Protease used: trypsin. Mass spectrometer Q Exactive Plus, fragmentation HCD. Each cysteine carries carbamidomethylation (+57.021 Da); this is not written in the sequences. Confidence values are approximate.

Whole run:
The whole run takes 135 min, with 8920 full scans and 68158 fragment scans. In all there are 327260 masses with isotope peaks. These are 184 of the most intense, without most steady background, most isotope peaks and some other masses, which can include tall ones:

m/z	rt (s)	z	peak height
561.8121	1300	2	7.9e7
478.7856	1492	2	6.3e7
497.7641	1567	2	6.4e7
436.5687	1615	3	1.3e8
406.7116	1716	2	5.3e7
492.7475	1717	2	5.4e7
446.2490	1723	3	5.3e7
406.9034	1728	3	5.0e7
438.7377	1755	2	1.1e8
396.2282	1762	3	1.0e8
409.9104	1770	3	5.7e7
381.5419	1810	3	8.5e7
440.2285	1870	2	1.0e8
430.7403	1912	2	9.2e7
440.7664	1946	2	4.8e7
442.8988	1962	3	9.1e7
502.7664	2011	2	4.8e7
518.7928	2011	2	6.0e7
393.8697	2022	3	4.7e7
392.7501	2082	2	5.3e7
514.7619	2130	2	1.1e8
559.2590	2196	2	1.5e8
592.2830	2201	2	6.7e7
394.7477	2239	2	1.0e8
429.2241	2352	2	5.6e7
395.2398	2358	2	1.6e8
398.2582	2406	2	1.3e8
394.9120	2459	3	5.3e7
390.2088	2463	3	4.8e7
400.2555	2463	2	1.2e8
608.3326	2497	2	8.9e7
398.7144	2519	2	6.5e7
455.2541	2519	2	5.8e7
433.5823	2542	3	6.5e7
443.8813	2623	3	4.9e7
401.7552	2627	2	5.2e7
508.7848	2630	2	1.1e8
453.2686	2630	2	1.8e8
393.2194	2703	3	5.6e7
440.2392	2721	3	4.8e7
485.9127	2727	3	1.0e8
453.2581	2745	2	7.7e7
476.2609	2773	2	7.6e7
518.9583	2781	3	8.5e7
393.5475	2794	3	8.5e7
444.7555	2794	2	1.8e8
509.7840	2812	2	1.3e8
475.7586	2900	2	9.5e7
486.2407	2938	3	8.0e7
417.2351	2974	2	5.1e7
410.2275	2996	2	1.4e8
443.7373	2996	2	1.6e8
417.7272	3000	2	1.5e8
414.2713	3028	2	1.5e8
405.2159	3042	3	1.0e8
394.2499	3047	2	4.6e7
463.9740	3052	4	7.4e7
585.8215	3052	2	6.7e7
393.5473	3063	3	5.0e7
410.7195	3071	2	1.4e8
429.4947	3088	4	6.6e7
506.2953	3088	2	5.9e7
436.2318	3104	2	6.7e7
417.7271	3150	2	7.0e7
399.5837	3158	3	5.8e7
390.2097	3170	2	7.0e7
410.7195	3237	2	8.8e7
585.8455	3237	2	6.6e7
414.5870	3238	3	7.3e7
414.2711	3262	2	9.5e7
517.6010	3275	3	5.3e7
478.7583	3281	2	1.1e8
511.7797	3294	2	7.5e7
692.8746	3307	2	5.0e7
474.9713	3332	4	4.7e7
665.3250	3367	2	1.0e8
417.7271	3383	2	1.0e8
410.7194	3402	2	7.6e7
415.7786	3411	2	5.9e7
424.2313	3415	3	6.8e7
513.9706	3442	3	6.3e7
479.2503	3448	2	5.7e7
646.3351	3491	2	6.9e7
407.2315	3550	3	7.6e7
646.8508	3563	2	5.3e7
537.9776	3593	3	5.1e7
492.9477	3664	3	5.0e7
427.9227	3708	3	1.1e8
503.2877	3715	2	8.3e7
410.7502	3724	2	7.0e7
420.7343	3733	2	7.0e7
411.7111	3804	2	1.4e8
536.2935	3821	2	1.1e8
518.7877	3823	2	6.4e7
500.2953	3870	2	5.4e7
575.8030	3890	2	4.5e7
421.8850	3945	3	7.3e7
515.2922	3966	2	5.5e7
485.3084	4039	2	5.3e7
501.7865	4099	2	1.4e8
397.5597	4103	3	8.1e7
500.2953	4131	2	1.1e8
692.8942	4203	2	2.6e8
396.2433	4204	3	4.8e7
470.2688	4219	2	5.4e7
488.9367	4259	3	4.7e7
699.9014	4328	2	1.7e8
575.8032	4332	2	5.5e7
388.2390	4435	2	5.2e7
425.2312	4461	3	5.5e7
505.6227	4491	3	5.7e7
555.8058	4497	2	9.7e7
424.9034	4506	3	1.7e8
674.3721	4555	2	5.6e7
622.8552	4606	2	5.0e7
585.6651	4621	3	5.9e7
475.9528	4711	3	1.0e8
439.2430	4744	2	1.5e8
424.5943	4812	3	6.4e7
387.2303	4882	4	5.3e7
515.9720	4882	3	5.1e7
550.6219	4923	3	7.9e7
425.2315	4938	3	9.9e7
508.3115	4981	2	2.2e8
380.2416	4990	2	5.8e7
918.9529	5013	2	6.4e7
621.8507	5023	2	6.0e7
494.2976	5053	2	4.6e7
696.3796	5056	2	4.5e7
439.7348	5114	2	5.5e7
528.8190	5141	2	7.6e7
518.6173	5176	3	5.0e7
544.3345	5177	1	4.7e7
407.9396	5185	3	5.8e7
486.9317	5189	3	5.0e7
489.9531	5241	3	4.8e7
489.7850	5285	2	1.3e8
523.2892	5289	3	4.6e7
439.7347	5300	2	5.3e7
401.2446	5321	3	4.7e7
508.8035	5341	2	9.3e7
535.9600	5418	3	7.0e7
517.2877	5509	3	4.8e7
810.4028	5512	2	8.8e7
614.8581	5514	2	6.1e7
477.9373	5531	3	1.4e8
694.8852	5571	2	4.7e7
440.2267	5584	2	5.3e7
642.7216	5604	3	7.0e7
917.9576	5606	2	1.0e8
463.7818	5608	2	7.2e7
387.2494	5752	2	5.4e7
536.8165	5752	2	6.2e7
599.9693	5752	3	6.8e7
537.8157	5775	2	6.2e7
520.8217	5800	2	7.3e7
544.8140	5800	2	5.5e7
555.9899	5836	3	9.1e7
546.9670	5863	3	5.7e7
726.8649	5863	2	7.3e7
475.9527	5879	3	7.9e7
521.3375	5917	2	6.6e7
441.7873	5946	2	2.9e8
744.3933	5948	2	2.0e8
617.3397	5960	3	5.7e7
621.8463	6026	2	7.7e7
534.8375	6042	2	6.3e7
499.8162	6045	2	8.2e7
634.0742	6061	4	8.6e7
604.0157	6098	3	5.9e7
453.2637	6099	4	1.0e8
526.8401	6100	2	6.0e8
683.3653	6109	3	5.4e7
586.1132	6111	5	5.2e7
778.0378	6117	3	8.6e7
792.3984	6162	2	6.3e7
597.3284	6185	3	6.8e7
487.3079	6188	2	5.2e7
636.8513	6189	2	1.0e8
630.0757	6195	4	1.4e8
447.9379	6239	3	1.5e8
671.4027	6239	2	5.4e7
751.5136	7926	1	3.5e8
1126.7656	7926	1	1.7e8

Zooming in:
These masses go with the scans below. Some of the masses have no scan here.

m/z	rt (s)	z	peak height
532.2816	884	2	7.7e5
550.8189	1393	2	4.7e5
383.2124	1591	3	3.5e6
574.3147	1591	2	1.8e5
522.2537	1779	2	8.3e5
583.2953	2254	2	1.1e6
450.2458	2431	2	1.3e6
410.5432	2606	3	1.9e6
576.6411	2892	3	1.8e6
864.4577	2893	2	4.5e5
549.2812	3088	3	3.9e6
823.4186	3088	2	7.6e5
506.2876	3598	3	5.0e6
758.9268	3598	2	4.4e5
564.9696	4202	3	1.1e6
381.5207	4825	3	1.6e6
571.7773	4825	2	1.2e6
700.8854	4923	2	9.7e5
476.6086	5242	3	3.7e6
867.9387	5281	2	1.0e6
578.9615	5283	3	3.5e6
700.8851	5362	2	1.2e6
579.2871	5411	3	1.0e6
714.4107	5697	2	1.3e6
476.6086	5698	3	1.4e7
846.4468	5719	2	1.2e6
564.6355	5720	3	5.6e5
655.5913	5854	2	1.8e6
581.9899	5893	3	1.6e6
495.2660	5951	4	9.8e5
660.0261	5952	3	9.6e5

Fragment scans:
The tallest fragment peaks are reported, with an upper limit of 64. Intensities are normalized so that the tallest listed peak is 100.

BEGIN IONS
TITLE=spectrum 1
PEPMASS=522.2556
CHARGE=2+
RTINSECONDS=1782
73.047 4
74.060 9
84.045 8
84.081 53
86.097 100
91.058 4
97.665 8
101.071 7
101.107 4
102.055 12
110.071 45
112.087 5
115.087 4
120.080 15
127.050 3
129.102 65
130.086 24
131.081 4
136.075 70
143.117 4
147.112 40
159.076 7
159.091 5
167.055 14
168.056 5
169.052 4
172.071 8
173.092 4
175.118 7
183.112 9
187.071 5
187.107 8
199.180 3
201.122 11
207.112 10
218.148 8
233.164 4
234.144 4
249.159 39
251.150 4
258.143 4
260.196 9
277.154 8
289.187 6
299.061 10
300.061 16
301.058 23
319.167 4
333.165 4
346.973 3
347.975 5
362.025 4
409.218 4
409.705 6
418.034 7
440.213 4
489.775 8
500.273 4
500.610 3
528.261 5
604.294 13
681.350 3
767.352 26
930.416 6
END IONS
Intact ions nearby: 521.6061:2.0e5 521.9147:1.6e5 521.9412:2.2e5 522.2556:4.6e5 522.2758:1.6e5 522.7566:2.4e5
Possible sequences:
1. IYYGEEAAK - high
Identified fragments:
- imm. E-18, 84.05
- imm. K-17, 84.08
- imm. L/I, 86.10
- imm. K, 101.11
- imm. E, 102.06
- y(1)-18, 129.10
- y(1)-17, 130.09
- imm. Y, 136.08
- y(1), 147.11
- GE-28 internal, 159.08
- GE internal, 187.07
- y(2)-17, 201.12
- y(2), 218.15
- a(2), 249.16
- b(2), 277.15
- y(3), 289.19
- b(3), 440.21
- y(6), 604.29
- y(7), 767.35
- y(8), 930.42

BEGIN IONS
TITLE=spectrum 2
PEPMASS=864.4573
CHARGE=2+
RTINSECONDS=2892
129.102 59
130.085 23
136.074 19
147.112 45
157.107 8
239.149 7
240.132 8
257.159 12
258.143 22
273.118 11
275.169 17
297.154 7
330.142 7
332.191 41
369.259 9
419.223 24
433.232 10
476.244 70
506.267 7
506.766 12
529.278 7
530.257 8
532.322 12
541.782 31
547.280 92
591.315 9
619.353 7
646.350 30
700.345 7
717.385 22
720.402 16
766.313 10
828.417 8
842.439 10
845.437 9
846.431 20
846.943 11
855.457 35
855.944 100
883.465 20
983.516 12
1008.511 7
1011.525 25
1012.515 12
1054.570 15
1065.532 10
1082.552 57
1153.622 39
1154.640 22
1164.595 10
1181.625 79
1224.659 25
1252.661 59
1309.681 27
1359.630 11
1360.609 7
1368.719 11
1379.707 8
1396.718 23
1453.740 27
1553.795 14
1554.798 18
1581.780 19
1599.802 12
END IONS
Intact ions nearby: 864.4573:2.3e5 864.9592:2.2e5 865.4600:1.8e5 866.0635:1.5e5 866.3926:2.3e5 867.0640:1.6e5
Possible sequences:
1. RVIYSTYQAVAGSGQK - high
Identified fragments:
- y(1)-18, 129.10
- y(1)-17, 130.09
- imm. Y, 136.07
- y(1), 147.11
- b(2)-17, 239.15
- y(2)-18, 257.16
- y(2)-17, 258.14
- SGQ internal, 273.12
- y(2), 275.17
- GSGQ internal, 330.14
- y(3), 332.19
- b(3), 369.26
- y(4), 419.22
- y(5), 476.24
- b(8)^2, 506.27
- y(6)-17, 530.26
- b(4), 532.32
- b(9)^2, 541.78
- y(6), 547.28
- b(10)^2, 591.32
- b(5), 619.35
- y(7), 646.35
- y(8), 717.39
- b(6), 720.40
- y(9)-17, 828.42
- y(9), 845.44
- p-18^2, 855.46
- p-17^2, 855.94
- b(7), 883.47
- y(10), 1008.51
- b(8), 1011.53
- b(9)-17, 1065.53
- b(9), 1082.55
- b(10)-17, 1164.60
- b(10), 1181.63
- a(11), 1224.66
- b(11), 1252.66
- b(12), 1309.68
- y(13), 1359.63
- a(13), 1368.72
- b(13), 1396.72
- b(14), 1453.74
- y(15)-18, 1553.80
- y(15)-18+i, 1554.80
- b(15), 1581.78

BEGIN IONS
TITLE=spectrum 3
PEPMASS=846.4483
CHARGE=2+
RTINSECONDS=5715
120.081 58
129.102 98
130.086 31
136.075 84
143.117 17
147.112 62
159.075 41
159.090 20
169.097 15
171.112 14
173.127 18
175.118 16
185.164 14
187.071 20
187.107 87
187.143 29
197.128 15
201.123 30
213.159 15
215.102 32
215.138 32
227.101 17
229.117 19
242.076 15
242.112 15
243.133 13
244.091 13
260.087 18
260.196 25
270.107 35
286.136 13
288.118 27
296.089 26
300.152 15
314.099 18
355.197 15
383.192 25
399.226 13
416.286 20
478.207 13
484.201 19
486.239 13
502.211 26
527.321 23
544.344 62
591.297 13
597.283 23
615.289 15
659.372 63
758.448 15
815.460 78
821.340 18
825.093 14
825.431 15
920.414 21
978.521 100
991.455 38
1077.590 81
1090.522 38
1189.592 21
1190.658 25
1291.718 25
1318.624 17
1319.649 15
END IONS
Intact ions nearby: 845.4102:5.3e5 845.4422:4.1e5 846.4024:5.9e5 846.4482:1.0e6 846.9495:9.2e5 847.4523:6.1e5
Possible sequences:
1. DVDATIVYGVN[+0.9840]QGVLK - high
Identified fragments:
- y(1)-18, 129.10
- y(1)-17, 130.09
- imm. Y, 136.08
- y(1), 147.11
- DA-28 internal, 159.08
- IV-28 internal, 185.16
- DA internal, 187.07
- a(2), 187.11
- TI-28 internal, 187.14
- TI-18 internal, 197.13
- IV internal, 213.16
- b(2), 215.10
- TI internal, 215.14
- N[+0.9840]Q internal, 244.09
- y(2), 260.20
- DAT-18 internal, 270.11
- DAT internal, 288.12
- y(4), 416.29
- b(5)-18, 484.20
- b(5), 502.21
- y(5)-17, 527.32
- y(5), 544.34
- b(6)-18, 597.28
- b(6), 615.29
- y(6), 659.37
- y(8), 815.46
- y(9), 978.52
- y(10), 1077.59
- y(12), 1291.72

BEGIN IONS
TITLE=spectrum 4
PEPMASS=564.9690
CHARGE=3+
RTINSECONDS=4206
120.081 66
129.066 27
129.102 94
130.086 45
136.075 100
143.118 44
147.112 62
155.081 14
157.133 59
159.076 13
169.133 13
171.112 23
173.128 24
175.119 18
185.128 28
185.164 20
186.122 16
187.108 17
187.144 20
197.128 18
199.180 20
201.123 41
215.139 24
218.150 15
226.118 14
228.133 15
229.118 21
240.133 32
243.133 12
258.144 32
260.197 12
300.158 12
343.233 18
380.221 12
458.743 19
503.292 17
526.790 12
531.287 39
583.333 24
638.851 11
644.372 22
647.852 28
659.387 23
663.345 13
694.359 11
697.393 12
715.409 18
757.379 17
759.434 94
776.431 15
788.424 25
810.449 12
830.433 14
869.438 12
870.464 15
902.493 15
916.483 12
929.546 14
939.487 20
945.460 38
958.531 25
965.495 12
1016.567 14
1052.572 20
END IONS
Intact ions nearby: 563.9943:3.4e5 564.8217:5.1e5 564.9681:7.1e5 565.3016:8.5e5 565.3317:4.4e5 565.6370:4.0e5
Possible sequences:
1. AGGNVELLEVRSYSAK - high
Identified fragments:
- b(2), 129.07
- y(1)-18, 129.10
- y(1)-17, 130.09
- imm. Y, 136.08
- y(1), 147.11
- y(2)-17, 201.12
- y(2), 218.15
- y(9)^2, 526.79
- y(10)^2, 583.33
- y(11)-18^2, 638.85
- y(11)^2, 647.85
- y(12)^2, 697.39
- y(7), 810.45
- y(8), 939.49
- b(10)-17, 965.50
- y(9), 1052.57

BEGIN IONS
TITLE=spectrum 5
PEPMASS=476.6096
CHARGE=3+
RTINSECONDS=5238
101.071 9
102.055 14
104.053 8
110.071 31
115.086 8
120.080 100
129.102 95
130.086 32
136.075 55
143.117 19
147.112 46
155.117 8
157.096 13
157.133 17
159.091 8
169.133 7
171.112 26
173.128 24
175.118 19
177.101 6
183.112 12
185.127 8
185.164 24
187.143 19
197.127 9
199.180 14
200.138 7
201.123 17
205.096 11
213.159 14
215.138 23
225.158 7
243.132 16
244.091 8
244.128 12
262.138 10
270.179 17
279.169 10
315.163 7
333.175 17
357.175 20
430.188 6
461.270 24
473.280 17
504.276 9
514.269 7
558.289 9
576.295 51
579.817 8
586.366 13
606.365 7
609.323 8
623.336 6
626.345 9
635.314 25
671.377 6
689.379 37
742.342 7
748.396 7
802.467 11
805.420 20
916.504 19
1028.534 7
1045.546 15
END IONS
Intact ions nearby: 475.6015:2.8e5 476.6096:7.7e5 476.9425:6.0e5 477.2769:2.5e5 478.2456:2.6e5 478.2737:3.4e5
Possible sequences:
1. IGVIENLLDKADK - high
Identified fragments:
- imm. E, 102.06
- y(1)-18, 129.10
- y(1)-17, 130.09
- a(2), 143.12
- y(1), 147.11
- b(2), 171.11
- y(2)-18, 244.13
- y(2), 262.14
- b(3), 270.18
- y(3)-18, 315.16
- y(3), 333.18
- IEN internal, 357.18
- DKAD internal, 430.19
- y(4), 461.27
- y(9)-18^2, 514.27
- y(5)-18, 558.29
- y(5), 576.30
- y(10)^2, 579.82
- b(6)-17, 609.32
- b(6), 626.35
- y(6), 689.38
- y(7), 802.47
- y(8), 916.50
- y(9), 1045.55

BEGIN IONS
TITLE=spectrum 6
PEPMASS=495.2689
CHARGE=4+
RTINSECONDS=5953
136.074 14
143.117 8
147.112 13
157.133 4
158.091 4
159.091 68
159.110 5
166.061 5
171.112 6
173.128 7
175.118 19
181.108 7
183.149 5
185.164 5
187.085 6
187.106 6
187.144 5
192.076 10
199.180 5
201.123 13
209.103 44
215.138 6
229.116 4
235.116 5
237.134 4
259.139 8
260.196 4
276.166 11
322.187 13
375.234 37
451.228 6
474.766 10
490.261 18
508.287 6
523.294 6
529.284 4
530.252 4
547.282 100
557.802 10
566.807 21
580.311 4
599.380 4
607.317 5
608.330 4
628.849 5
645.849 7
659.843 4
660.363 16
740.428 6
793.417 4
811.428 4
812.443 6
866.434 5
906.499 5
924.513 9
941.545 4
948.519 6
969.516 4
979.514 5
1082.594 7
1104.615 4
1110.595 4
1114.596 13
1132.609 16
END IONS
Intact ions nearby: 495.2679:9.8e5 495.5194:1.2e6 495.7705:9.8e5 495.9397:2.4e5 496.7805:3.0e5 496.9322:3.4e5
Possible sequences:
1. AHLELLRDPSWLGDVTR - high
Identified fragments:
- LG-28 internal, 143.12
- y(1)-17, 158.09
- imm. W, 159.09
- LG internal, 171.11
- VT-28 internal, 173.13
- y(1), 175.12
- a(2), 181.11
- VT internal, 201.12
- b(2), 209.10
- y(2)-17, 259.14
- y(2), 276.17
- b(3), 322.19
- y(3), 375.23
- b(4), 451.23
- b(8)^2, 474.77
- y(4), 490.26
- b(9)^2, 523.29
- y(5)-17, 530.25
- y(5), 547.28
- b(10)-18^2, 557.80
- b(10)^2, 566.81
- b(11)^2, 659.84
- y(6), 660.36
- b(8), 948.52
- a(10), 1104.62
- b(10)-18, 1114.60
- b(10), 1132.61

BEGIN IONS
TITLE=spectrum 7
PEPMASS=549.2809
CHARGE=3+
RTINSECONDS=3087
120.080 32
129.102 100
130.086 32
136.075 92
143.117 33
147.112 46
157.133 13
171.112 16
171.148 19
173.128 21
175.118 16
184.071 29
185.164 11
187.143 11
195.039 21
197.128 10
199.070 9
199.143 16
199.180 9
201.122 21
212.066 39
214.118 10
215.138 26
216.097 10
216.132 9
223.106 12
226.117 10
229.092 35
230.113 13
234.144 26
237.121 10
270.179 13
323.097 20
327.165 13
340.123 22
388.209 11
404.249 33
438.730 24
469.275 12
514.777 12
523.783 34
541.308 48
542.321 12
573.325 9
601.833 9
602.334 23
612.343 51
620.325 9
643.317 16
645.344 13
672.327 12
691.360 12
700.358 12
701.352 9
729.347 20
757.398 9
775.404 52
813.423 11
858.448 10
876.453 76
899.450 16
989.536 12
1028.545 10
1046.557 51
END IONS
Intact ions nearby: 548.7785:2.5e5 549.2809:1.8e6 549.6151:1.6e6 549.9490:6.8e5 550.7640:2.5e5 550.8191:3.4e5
Possible sequences:
1. NNQSGVGLTYAHGLSK - high
Identified fragments:
- y(1)-18, 129.10
- y(1)-17, 130.09
- imm. Y, 136.08
- GL-28 internal, 143.12
- y(1), 147.11
- GL internal, 171.11
- LS-28 internal, 173.13
- LT-28 internal, 187.14
- LT-18 internal, 197.13
- LS internal, 201.12
- b(2)-17, 212.07
- GVG internal, 214.12
- LT internal, 215.14
- QS internal, 216.10
- y(2)-18, 216.13
- b(2), 229.09
- y(2), 234.14
- VGL internal, 270.18
- b(3)-17, 340.12
- y(7)^2, 388.21
- y(4), 404.25
- y(8)^2, 438.73
- y(10)-18^2, 514.78
- y(10)^2, 523.78
- y(5), 541.31
- y(12)^2, 601.83
- y(6), 612.34
- y(13)^2, 645.34
- y(7)-18, 757.40
- y(7), 775.40
- y(8)-18, 858.45
- y(8), 876.45
- y(9), 989.54
- y(10)-18, 1028.55
- y(10), 1046.56

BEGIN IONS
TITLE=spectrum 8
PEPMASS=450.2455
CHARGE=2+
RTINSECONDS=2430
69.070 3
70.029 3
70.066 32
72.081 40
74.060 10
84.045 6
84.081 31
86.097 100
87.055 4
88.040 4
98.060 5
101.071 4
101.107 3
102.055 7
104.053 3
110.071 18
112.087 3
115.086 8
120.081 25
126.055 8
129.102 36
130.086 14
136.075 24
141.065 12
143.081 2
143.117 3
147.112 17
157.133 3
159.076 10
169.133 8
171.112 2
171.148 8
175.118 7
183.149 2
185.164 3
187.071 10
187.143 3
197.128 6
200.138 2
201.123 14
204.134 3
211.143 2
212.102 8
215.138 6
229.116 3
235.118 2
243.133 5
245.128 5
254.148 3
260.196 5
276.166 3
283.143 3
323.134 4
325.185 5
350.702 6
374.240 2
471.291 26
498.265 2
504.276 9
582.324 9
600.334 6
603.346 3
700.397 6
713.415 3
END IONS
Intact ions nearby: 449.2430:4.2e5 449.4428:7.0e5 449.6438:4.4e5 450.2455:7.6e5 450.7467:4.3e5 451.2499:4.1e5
Possible sequences:
1. ADIEPNLK - fairly high
Identified fragments:
- imm. P, 70.07
- imm. E-18, 84.05
- imm. K-17, 84.08
- imm. L/I, 86.10
- imm. N, 87.06
- imm. D, 88.04
- imm. K, 101.11
- imm. E, 102.06
- y(1)-18, 129.10
- y(1)-17, 130.09
- y(1), 147.11
- a(2), 159.08
- b(2), 187.07
- y(2), 260.20
- PNL internal, 325.19
- y(3), 374.24
- y(4), 471.29
- y(5)-18, 582.32
- y(5), 600.33
- y(6), 713.42

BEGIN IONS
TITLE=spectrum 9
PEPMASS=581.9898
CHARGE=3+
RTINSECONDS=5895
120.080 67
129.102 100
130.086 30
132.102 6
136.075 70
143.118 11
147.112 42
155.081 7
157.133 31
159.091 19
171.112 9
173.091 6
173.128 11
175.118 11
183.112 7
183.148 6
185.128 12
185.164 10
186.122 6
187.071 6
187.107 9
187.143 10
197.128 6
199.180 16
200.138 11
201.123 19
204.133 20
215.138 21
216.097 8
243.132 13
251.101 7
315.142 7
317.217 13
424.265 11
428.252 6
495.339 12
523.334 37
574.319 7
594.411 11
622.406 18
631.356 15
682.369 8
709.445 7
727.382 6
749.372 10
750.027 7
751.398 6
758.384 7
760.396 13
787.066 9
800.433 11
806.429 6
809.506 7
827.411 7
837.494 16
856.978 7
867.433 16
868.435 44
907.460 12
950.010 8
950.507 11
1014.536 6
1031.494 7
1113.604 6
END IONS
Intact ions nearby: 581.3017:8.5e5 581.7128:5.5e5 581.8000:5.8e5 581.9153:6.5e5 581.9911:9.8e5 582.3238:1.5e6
Possible sequences:
1. RPGLVVSQFEWQIGK - high
Identified fragments:
- imm. F, 120.08
- y(1)-18, 129.10
- y(1)-17, 130.09
- y(1), 147.11
- imm. W, 159.09
- y(2)-18, 186.12
- y(2)-17, 187.11
- y(2), 204.13
- y(3), 317.22
- b(4), 424.27
- y(4)-17, 428.25
- a(5), 495.34
- b(5), 523.33
- a(6), 594.41
- b(6), 622.41
- y(5), 631.36
- y(6), 760.40
- b(8), 837.49
- y(7), 907.46
- b(10), 1113.60

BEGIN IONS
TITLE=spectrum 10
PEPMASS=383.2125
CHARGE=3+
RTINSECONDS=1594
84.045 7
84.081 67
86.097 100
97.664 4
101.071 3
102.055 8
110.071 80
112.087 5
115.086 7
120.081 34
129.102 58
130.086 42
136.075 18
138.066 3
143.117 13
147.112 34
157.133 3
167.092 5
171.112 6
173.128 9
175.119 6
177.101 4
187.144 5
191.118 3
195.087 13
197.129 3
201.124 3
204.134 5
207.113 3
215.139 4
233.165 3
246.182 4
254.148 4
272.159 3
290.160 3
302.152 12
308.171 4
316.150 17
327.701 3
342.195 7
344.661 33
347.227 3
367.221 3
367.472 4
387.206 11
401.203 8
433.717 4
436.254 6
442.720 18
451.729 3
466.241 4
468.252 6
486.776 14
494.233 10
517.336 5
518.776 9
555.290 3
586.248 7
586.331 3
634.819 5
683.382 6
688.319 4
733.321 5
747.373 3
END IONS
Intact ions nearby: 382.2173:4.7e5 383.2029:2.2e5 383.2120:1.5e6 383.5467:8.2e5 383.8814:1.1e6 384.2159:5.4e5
Possible sequences:
1. HGLEGHGITVK - high
Identified fragments:
- imm. E-18, 84.05
- imm. K-17, 84.08
- imm. L/I, 86.10
- imm. E, 102.06
- imm. H, 110.07
- y(1)-18, 129.10
- y(1)-17, 130.09
- GL-28 internal, 143.12
- y(1), 147.11
- a(2), 167.09
- GL internal, 171.11
- TV-28 internal, 173.13
- IT-28 internal, 187.14
- b(2), 195.09
- IT-18 internal, 197.13
- TV internal, 201.12
- IT internal, 215.14
- y(2), 246.18
- GIT-18 internal, 254.15
- GIT internal, 272.16
- b(3)-18, 290.16
- b(3), 308.17
- b(6)^2, 316.15
- y(6)^2, 327.70
- b(7)^2, 344.66
- y(3), 347.23
- b(8)^2, 401.20
- b(9)-18^2, 442.72
- b(9)^2, 451.73
- a(5), 466.24
- b(5), 494.23
- y(5), 517.34
- b(7), 688.32

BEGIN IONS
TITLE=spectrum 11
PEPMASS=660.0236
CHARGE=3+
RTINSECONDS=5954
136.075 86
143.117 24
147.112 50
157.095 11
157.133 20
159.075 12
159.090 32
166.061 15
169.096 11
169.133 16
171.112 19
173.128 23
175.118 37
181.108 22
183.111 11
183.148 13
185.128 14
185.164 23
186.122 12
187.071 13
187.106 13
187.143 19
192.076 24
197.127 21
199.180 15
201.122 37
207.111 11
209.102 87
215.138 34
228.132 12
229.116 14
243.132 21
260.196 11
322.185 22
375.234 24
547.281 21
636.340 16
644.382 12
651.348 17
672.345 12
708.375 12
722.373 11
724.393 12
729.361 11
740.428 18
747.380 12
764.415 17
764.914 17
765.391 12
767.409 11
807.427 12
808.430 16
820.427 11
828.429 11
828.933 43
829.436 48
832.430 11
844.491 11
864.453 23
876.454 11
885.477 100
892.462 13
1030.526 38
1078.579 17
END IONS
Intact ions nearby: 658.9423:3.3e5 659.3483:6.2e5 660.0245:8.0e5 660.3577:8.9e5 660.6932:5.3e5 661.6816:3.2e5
Same neutral mass as scan 6, in a different charge state and at about the same time. The peaks in common include scan 6's b(2), b(3), y(1), y(3) and y(5).
Possible sequences:
1. AHLELLRDPSWLGDVTR - fairly high
Identified fragments:
- imm. W, 159.09
- y(1), 175.12
- a(2), 181.11
- b(2), 209.10
- b(3), 322.19
- y(3), 375.23
- y(5), 547.28
- y(16)^3, 636.34
- y(13)^2, 764.42
- y(13)^2+i, 764.91
- y(14)-17^2, 820.43
- y(7)-18, 828.43
- y(14)^2, 828.93
- y(14)^2+i, 829.44
- y(15)^2, 885.48
- y(9), 1030.53

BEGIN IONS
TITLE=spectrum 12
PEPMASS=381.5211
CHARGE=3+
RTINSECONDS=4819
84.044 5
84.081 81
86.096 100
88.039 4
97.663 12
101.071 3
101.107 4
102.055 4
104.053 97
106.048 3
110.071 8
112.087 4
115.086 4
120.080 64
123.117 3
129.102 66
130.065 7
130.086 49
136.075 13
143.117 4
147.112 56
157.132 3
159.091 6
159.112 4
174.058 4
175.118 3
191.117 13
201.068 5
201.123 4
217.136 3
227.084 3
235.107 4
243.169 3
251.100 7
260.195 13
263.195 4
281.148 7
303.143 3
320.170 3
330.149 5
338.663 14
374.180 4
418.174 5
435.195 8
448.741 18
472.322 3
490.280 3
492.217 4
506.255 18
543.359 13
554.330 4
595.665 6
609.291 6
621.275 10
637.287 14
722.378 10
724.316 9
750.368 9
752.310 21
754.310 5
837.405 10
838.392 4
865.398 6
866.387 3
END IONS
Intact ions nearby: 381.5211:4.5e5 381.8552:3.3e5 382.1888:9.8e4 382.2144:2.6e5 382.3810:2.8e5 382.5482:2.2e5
Possible sequences:
1. MDYRWMLK - fairly high
Identified fragments:
- imm. K-17, 84.08
- imm. L/I, 86.10
- imm. D, 88.04
- imm. K, 101.11
- imm. M, 104.05
- imm. R-17, 112.09
- y(1)-18, 129.10
- y(1)-17, 130.09
- imm. Y, 136.08
- y(1), 147.11
- imm. W, 159.09
- y(2)-17, 243.17
- y(2), 260.20
- YR internal, 320.17
- DYR internal, 435.20
- y(6)^2, 448.74
- y(7)^2, 506.26
- DYRW internal, 621.28
- YRWM internal, 637.29
- a(5), 724.32
- b(5), 752.31

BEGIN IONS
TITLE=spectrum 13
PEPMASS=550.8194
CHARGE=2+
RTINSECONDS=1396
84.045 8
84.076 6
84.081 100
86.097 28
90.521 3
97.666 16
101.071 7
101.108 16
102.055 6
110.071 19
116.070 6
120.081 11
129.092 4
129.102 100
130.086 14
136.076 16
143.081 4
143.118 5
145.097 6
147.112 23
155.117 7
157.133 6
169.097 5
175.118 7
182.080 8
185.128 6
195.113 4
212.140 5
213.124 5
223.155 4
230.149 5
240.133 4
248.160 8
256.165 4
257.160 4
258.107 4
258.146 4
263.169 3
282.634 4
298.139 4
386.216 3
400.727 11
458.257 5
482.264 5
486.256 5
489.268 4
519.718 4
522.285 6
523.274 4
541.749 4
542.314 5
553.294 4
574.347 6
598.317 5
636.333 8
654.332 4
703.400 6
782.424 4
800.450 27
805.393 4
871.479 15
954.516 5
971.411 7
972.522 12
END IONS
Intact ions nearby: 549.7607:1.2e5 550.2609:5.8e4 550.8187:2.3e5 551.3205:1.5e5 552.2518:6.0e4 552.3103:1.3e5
Possible sequences:
1. KTAPEALAATK - high
Identified fragments:
- imm. E-18, 84.05
- imm. K-17, 84.08
- imm. L/I, 86.10
- a(1), 101.11
- imm. E, 102.06
- y(1)-18, 129.10
- y(1)-17, 130.09
- y(1), 147.11
- b(2)-18, 212.14
- b(2)-17, 213.12
- b(2), 230.15
- y(2), 248.16
- ALA internal, 256.17
- APE internal, 298.14
- y(8)^2, 400.73
- p-17^2, 542.31
- PEALAA internal, 553.29
- y(6), 574.35
- b(6), 598.32
- y(7), 703.40
- y(8), 800.45
- y(9), 871.48
- b(10), 954.52
- y(10), 972.52

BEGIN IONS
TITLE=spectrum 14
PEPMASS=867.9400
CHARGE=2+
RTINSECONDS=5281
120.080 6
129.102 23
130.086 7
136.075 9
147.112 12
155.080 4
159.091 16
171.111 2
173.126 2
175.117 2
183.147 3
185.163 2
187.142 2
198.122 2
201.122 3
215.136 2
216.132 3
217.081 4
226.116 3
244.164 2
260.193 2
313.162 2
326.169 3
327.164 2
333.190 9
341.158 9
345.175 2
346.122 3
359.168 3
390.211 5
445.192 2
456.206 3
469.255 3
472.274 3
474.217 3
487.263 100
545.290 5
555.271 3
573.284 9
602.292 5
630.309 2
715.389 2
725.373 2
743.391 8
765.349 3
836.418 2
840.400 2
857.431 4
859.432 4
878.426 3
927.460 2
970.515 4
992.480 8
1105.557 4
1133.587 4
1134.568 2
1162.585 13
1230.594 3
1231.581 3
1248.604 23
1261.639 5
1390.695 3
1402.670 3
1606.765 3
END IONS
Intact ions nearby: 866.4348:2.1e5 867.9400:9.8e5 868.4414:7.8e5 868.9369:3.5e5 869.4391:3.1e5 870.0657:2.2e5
Possible sequences:
1. KSEEVGINLYDPGWK - high
Identified fragments:
- y(1)-18, 129.10
- y(1)-17, 130.09
- imm. Y, 136.08
- y(1), 147.11
- PG internal, 155.08
- imm. W, 159.09
- GI internal, 171.11
- b(2)-18, 198.12
- b(2), 216.13
- SE internal, 217.08
- b(3)-18, 327.16
- y(2), 333.19
- PGW internal, 341.16
- b(3), 345.18
- SEE internal, 346.12
- y(3), 390.21
- SEEV internal, 445.19
- b(4)-18, 456.21
- y(4)-18, 469.26
- b(4), 474.22
- y(4), 487.26
- a(5), 545.29
- b(5)-18, 555.27
- b(5), 573.28
- y(5), 602.29
- b(6), 630.31
- a(7), 715.39
- b(7)-18, 725.37
- b(7), 743.39
- y(6), 765.35
- b(8)-17, 840.40
- b(8), 857.43
- p-17^2, 859.43
- y(7), 878.43
- b(9), 970.52
- y(8), 992.48
- y(9), 1105.56
- b(10), 1133.59
- y(10), 1162.59
- b(11)-18, 1230.59
- b(11)-17, 1231.58
- b(11), 1248.60
- y(11), 1261.64
- y(12), 1390.70
- b(13), 1402.67
- y(14), 1606.77

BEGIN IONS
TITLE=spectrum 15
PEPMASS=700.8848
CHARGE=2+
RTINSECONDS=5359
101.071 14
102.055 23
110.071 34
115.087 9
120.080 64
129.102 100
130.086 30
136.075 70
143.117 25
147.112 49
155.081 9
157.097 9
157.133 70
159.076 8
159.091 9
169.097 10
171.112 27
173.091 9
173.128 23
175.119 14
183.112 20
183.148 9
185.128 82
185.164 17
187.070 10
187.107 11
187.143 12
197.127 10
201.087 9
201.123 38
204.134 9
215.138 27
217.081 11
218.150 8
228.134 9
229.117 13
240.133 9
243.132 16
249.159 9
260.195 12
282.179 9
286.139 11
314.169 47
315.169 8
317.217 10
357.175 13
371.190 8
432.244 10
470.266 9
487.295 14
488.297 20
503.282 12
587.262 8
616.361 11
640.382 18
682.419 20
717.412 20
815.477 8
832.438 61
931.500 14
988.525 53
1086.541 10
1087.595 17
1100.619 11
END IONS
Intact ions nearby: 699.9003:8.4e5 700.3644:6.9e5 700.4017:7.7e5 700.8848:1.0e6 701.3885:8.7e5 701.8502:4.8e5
Possible sequences:
1. ALEVGVDTLADAVK - high
Identified fragments:
- imm. E, 102.06
- y(1)-18, 129.10
- y(1)-17, 130.09
- y(1), 147.11
- a(2), 157.13
- b(2), 185.13
- EVG internal, 286.14
- b(3), 314.17
- y(3), 317.22
- ADAV internal, 357.18
- VGVD internal, 371.19
- y(4), 432.24
- y(5), 503.28
- y(6), 616.36
- y(7), 717.41
- y(8), 832.44
- y(9), 931.50
- y(10), 988.53
- y(11), 1087.60

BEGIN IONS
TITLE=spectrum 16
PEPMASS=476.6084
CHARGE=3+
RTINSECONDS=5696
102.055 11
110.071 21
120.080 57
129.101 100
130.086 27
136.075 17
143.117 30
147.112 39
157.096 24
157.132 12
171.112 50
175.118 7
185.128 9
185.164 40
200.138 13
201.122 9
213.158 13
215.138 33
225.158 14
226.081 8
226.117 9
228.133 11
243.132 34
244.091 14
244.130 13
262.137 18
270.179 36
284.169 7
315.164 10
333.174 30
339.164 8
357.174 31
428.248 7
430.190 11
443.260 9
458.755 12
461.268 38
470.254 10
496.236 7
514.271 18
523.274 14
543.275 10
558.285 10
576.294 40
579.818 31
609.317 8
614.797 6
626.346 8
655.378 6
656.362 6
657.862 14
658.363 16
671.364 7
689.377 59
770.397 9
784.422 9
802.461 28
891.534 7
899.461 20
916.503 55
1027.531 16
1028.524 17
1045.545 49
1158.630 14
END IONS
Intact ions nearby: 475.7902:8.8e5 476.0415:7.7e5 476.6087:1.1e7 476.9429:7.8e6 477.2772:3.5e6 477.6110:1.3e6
Same precursor as scan 5, but 8 min later. Shared peaks include that scan's y(3), y(4), y(5), y(6), y(7), y(8), y(9) and y(10)^2.
Possible sequences:
1. IGVIENLLDKADK - high
Identified fragments:
- imm. E, 102.06
- y(1)-18, 129.10
- y(1)-17, 130.09
- a(2), 143.12
- y(1), 147.11
- GV internal, 157.10
- b(2), 171.11
- VI-28 internal, 185.16
- KA internal, 200.14
- VI internal, 213.16
- IE-28 internal, 215.14
- EN-18 internal, 226.08
- NL internal, 228.13
- IE internal, 243.13
- EN internal, 244.09
- y(2)-18, 244.13
- y(2), 262.14
- b(3), 270.18
- y(3)-18, 315.16
- y(3), 333.17
- IEN-18 internal, 339.16
- IEN internal, 357.17
- LDKA internal, 428.25
- DKAD internal, 430.19
- y(4)-18, 443.26
- y(8)^2, 458.76
- y(4), 461.27
- IENL internal, 470.25
- y(9)-18^2, 514.27
- y(9)^2, 523.27
- y(5)-18, 558.29
- y(5), 576.29
- y(10)^2, 579.82
- b(6)-17, 609.32
- b(6), 626.35
- y(12)^2, 657.86
- y(12)^2+i, 658.36
- y(6)-18, 671.36
- y(6), 689.38
- y(7), 802.46
- y(8), 916.50
- y(9)-18, 1027.53
- y(9)-17, 1028.52
- y(9), 1045.55
- y(10), 1158.63

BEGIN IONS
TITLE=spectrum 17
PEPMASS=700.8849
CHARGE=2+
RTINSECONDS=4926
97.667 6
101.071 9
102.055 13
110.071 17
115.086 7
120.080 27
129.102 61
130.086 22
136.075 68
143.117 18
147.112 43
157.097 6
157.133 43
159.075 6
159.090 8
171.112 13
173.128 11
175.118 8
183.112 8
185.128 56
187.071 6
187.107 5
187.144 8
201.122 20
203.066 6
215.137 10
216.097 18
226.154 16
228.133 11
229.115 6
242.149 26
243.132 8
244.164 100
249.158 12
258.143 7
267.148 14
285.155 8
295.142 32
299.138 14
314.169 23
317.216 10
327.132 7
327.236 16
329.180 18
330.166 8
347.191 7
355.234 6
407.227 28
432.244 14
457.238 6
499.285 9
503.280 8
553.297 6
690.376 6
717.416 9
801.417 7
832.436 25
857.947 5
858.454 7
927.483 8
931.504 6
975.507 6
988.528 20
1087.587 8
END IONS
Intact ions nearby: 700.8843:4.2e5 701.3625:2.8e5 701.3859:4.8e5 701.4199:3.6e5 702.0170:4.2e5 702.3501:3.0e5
The same precursor as scan 15, but 7 min earlier. The peaks in common include that scan's y(3), y(4), y(5), y(7), y(8), y(9), y(10) and y(11).
Possible sequences:
1. ALEVGVDTLADAVK - high
Identified fragments:
- imm. E, 102.06
- y(1)-18, 129.10
- y(1)-17, 130.09
- y(1), 147.11
- a(2), 157.13
- b(2), 185.13
- b(3), 314.17
- y(3), 317.22
- DTL internal, 330.17
- y(4), 432.24
- y(5), 503.28
- y(7), 717.42
- y(8), 832.44
- y(9), 931.50
- y(10), 988.53
- y(11), 1087.59

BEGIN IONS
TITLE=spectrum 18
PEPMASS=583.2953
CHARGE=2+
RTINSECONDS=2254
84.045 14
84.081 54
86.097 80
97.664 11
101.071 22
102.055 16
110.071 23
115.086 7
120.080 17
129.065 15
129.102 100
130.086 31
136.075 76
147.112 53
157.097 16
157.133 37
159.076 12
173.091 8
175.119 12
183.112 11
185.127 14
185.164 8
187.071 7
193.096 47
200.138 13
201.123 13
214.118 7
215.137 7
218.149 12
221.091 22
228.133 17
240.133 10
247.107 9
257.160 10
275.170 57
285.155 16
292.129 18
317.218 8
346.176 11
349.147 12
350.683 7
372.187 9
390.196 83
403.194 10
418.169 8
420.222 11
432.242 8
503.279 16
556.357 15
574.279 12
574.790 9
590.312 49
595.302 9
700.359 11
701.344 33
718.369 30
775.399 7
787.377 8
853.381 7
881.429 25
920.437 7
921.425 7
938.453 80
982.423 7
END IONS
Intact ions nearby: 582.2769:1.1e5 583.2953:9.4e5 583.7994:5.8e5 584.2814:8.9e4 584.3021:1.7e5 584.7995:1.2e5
Possible sequences:
1. AGVGYQSIDGAK - high
Identified fragments:
- imm. Q-17, 84.05
- imm. K-17, 84.08
- imm. L/I, 86.10
- a(2), 101.07
- b(2), 129.07
- y(1)-18, 129.10
- y(1)-17, 130.09
- imm. Y, 136.08
- y(1), 147.11
- GV internal, 157.10
- GY-28 internal, 193.10
- a(3), 200.14
- y(2)-17, 201.12
- GVG internal, 214.12
- y(2), 218.15
- GY internal, 221.09
- b(3), 228.13
- y(3)-18, 257.16
- y(3), 275.17
- b(4), 285.16
- YQ internal, 292.13
- GYQ internal, 349.15
- y(7)-18^2, 350.68
- y(4)-18, 372.19
- y(4), 390.20
- y(5), 503.28
- y(6), 590.31
- y(7)-18, 700.36
- y(7)-17, 701.34
- y(7), 718.37
- y(8), 881.43
- y(9)-18, 920.44
- y(9)-17, 921.43
- y(9), 938.45

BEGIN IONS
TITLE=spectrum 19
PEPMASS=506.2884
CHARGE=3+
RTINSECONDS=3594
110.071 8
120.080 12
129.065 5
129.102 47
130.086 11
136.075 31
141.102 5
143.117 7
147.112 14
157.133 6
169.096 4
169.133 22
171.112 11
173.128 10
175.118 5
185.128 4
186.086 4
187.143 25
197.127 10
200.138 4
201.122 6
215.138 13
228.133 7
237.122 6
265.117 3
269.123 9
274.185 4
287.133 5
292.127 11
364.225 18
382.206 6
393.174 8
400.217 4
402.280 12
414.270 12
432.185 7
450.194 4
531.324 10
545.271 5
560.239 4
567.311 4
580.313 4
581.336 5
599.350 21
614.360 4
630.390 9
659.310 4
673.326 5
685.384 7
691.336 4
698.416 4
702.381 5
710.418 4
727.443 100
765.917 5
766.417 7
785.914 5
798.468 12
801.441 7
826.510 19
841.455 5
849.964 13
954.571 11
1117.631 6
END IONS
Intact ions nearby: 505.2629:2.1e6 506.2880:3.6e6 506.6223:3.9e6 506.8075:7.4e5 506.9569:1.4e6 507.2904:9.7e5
Possible sequences:
1. IGGATYQVPVEVRK - high
Identified fragments:
- GA internal, 129.07
- y(1)-18, 129.10
- y(1)-17, 130.09
- imm. Y, 136.08
- a(2), 143.12
- y(1), 147.11
- VP-28 internal, 169.13
- b(2), 171.11
- GGA internal, 186.09
- VP internal, 197.13
- a(3), 200.14
- b(3), 228.13
- TY-28 internal, 237.12
- TY internal, 265.12
- GGAT internal, 287.13
- YQ internal, 292.13
- y(6)^2, 364.23
- b(5)-18, 382.21
- TYQ internal, 393.17
- b(5), 400.22
- y(3), 402.28
- y(4), 531.32
- b(6)-18, 545.27
- PVEVR internal, 581.34
- y(5), 630.39
- b(7)-18, 673.33
- b(7), 691.34
- y(13)^2, 702.38
- y(6)-17, 710.42
- y(6), 727.44
- y(7), 826.51
- y(8), 954.57
- y(9), 1117.63

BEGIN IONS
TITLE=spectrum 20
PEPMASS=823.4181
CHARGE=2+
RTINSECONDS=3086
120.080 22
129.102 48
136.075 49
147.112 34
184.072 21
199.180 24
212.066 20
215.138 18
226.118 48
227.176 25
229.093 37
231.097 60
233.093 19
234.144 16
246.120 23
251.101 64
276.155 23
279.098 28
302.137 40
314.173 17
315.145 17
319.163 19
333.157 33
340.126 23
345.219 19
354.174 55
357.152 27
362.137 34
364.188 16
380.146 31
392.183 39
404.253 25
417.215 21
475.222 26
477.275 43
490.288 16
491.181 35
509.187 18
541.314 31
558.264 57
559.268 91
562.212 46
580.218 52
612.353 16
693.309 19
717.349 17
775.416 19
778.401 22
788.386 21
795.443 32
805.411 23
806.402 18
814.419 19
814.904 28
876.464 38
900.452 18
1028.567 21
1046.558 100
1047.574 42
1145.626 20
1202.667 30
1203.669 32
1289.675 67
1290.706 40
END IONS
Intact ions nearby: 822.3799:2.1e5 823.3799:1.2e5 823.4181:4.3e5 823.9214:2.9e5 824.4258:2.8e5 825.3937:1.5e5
The same neutral mass as scan 7, at another charge and at about the same time. The peaks in common include scan 7's y(1), y(2), y(4), y(5), y(6), y(7), y(8) and y(10).
Possible sequences:
1. NNQSGVGLTYAHGLSK - high
Identified fragments:
- y(1)-18, 129.10
- imm. Y, 136.08
- y(1), 147.11
- b(2)-17, 212.07
- b(2), 229.09
- y(2), 234.14
- b(3)-17, 340.13
- b(3), 357.15
- y(4), 404.25
- y(5), 541.31
- y(6), 612.35
- y(7), 775.42
- p-18^2, 814.42
- p-17^2, 814.90
- y(8), 876.46
- y(10)-18, 1028.57
- y(10), 1046.56
- y(11), 1145.63
- y(12), 1202.67
- y(12)+i, 1203.67
- y(13), 1289.68

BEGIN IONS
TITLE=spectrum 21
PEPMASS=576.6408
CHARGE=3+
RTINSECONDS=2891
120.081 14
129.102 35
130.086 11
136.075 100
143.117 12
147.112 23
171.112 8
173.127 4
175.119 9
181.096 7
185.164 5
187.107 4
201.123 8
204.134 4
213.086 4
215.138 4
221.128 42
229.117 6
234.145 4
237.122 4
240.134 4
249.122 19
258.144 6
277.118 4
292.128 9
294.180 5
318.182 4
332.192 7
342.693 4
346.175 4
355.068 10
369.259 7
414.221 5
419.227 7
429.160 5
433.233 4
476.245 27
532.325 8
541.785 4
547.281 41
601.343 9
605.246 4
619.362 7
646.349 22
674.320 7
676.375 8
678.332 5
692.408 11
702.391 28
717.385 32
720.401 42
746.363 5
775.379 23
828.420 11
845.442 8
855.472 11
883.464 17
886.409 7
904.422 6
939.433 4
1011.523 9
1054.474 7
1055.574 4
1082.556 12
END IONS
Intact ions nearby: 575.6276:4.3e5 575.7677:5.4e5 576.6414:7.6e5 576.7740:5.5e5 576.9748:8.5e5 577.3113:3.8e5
Same neutral mass as scan 2, in a different charge state and at about the same time. Recurring here: that scan's y(1), y(3), y(4), y(5), y(6), y(7), y(8) and y(9).
Possible sequences:
1. RVIYSTYQAVAGSGQK - high
Identified fragments:
- b(2)-17^2, 120.08
- y(1)-18, 129.10
- y(1)-17, 130.09
- imm. Y, 136.08
- AV-28 internal, 143.12
- y(1), 147.11
- AV internal, 171.11
- y(2)-17, 258.14
- YQ internal, 292.13
- y(3), 332.19
- b(3), 369.26
- y(9)-18^2, 414.22
- y(4), 419.23
- b(7)-18^2, 433.23
- y(5), 476.25
- b(4), 532.33
- b(9)^2, 541.79
- y(6), 547.28
- b(5)-18, 601.34
- y(7), 646.35
- a(6), 692.41
- b(6)-18, 702.39
- y(8), 717.39
- b(6), 720.40
- y(9)-17, 828.42
- y(9), 845.44
- a(7), 855.47
- b(7), 883.46
- b(8), 1011.52
- b(9), 1082.56

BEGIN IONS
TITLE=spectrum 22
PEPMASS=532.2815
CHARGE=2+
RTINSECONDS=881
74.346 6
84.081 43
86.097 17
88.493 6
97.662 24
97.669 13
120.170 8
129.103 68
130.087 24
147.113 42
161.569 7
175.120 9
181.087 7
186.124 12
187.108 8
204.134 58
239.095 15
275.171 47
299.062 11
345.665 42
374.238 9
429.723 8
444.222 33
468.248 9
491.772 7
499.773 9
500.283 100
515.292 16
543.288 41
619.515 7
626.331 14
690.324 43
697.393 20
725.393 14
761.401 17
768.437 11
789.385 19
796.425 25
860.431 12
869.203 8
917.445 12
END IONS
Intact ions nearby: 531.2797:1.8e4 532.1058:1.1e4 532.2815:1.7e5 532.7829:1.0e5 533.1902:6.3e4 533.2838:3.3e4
Possible sequences:
1. RATDVM[+15.9949]VAGK - high
Identified fragments:
- imm. K-17, 84.08
- y(1)-18, 129.10
- y(1)-17, 130.09
- y(1), 147.11
- y(2)-18, 186.12
- y(2)-17, 187.11
- y(2), 204.13
- y(3), 275.17
- b(6)^2, 345.67
- y(4), 374.24
- b(4), 444.22
- p-64^2, 500.28
- a(5), 515.29
- b(5), 543.29
- b(6), 690.32
- b(7)-64, 725.39
- a(7), 761.40
- b(7), 789.39
- b(8)-64, 796.43
- b(8), 860.43
- b(9), 917.45

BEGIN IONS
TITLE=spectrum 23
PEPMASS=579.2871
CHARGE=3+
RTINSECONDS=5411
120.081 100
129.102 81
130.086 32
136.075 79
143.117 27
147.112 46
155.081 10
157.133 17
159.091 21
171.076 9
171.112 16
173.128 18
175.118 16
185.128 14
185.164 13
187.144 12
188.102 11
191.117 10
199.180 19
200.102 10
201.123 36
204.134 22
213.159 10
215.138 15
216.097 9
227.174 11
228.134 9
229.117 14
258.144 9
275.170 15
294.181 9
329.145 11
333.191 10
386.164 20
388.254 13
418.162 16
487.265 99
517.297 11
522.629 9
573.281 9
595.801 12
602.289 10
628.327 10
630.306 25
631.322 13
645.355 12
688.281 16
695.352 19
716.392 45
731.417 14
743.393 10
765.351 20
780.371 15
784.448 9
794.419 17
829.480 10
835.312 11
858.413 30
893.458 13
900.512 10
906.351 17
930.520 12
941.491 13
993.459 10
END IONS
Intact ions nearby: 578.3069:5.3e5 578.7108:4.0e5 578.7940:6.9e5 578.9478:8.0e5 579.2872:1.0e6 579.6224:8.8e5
Compared with scan 14, this peptide measures about 0.97 Da heavier. Recurring here: scan 14's b(5), b(6), b(7), y(1), y(2), y(4), y(5) and y(6). Moved by the same mass: scan 14's b(8) to 858.41, y(8) to 993.46.
Possible sequences:
1. KSEEVGIN[+0.9840]LYDPGWK - high
Identified fragments:
- y(1)-18, 129.10
- y(1)-17, 130.09
- imm. Y, 136.08
- y(1), 147.11
- imm. W, 159.09
- y(2), 333.19
- y(4), 487.27
- b(5), 573.28
- y(5), 602.29
- b(6), 630.31
- b(7), 743.39
- y(6), 765.35
- b(8), 858.41
- y(8), 993.46

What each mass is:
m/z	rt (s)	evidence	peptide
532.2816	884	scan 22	RATDVM[+15.9949]VAGK
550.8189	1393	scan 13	KTAPEALAATK
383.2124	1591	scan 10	HGLEGHGITVK
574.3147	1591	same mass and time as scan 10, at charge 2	HGLEGHGITVK
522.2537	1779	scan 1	IYYGEEAAK
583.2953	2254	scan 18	AGVGYQSIDGAK
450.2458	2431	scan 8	ADIEPNLK
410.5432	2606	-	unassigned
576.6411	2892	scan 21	RVIYSTYQAVAGSGQK
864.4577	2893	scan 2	RVIYSTYQAVAGSGQK
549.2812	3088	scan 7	NNQSGVGLTYAHGLSK
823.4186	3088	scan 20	NNQSGVGLTYAHGLSK
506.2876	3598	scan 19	IGGATYQVPVEVRK
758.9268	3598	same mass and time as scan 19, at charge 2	IGGATYQVPVEVRK
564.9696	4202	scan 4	AGGNVELLEVRSYSAK
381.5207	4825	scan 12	MDYRWMLK
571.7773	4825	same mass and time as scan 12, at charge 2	MDYRWMLK
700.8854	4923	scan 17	ALEVGVDTLADAVK
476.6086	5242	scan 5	IGVIENLLDKADK
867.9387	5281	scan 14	KSEEVGINLYDPGWK
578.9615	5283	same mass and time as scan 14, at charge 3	KSEEVGINLYDPGWK
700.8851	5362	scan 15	ALEVGVDTLADAVK
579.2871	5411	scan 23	KSEEVGIN[+0.9840]LYDPGWK
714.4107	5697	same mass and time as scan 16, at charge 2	IGVIENLLDKADK
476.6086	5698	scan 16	IGVIENLLDKADK
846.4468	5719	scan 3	DVDATIVYGVN[+0.9840]QGVLK
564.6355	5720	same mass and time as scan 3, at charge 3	DVDATIVYGVN[+0.9840]QGVLK
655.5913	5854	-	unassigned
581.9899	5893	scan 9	RPGLVVSQFEWQIGK
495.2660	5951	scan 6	AHLELLRDPSWLGDVTR
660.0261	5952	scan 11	AHLELLRDPSWLGDVTR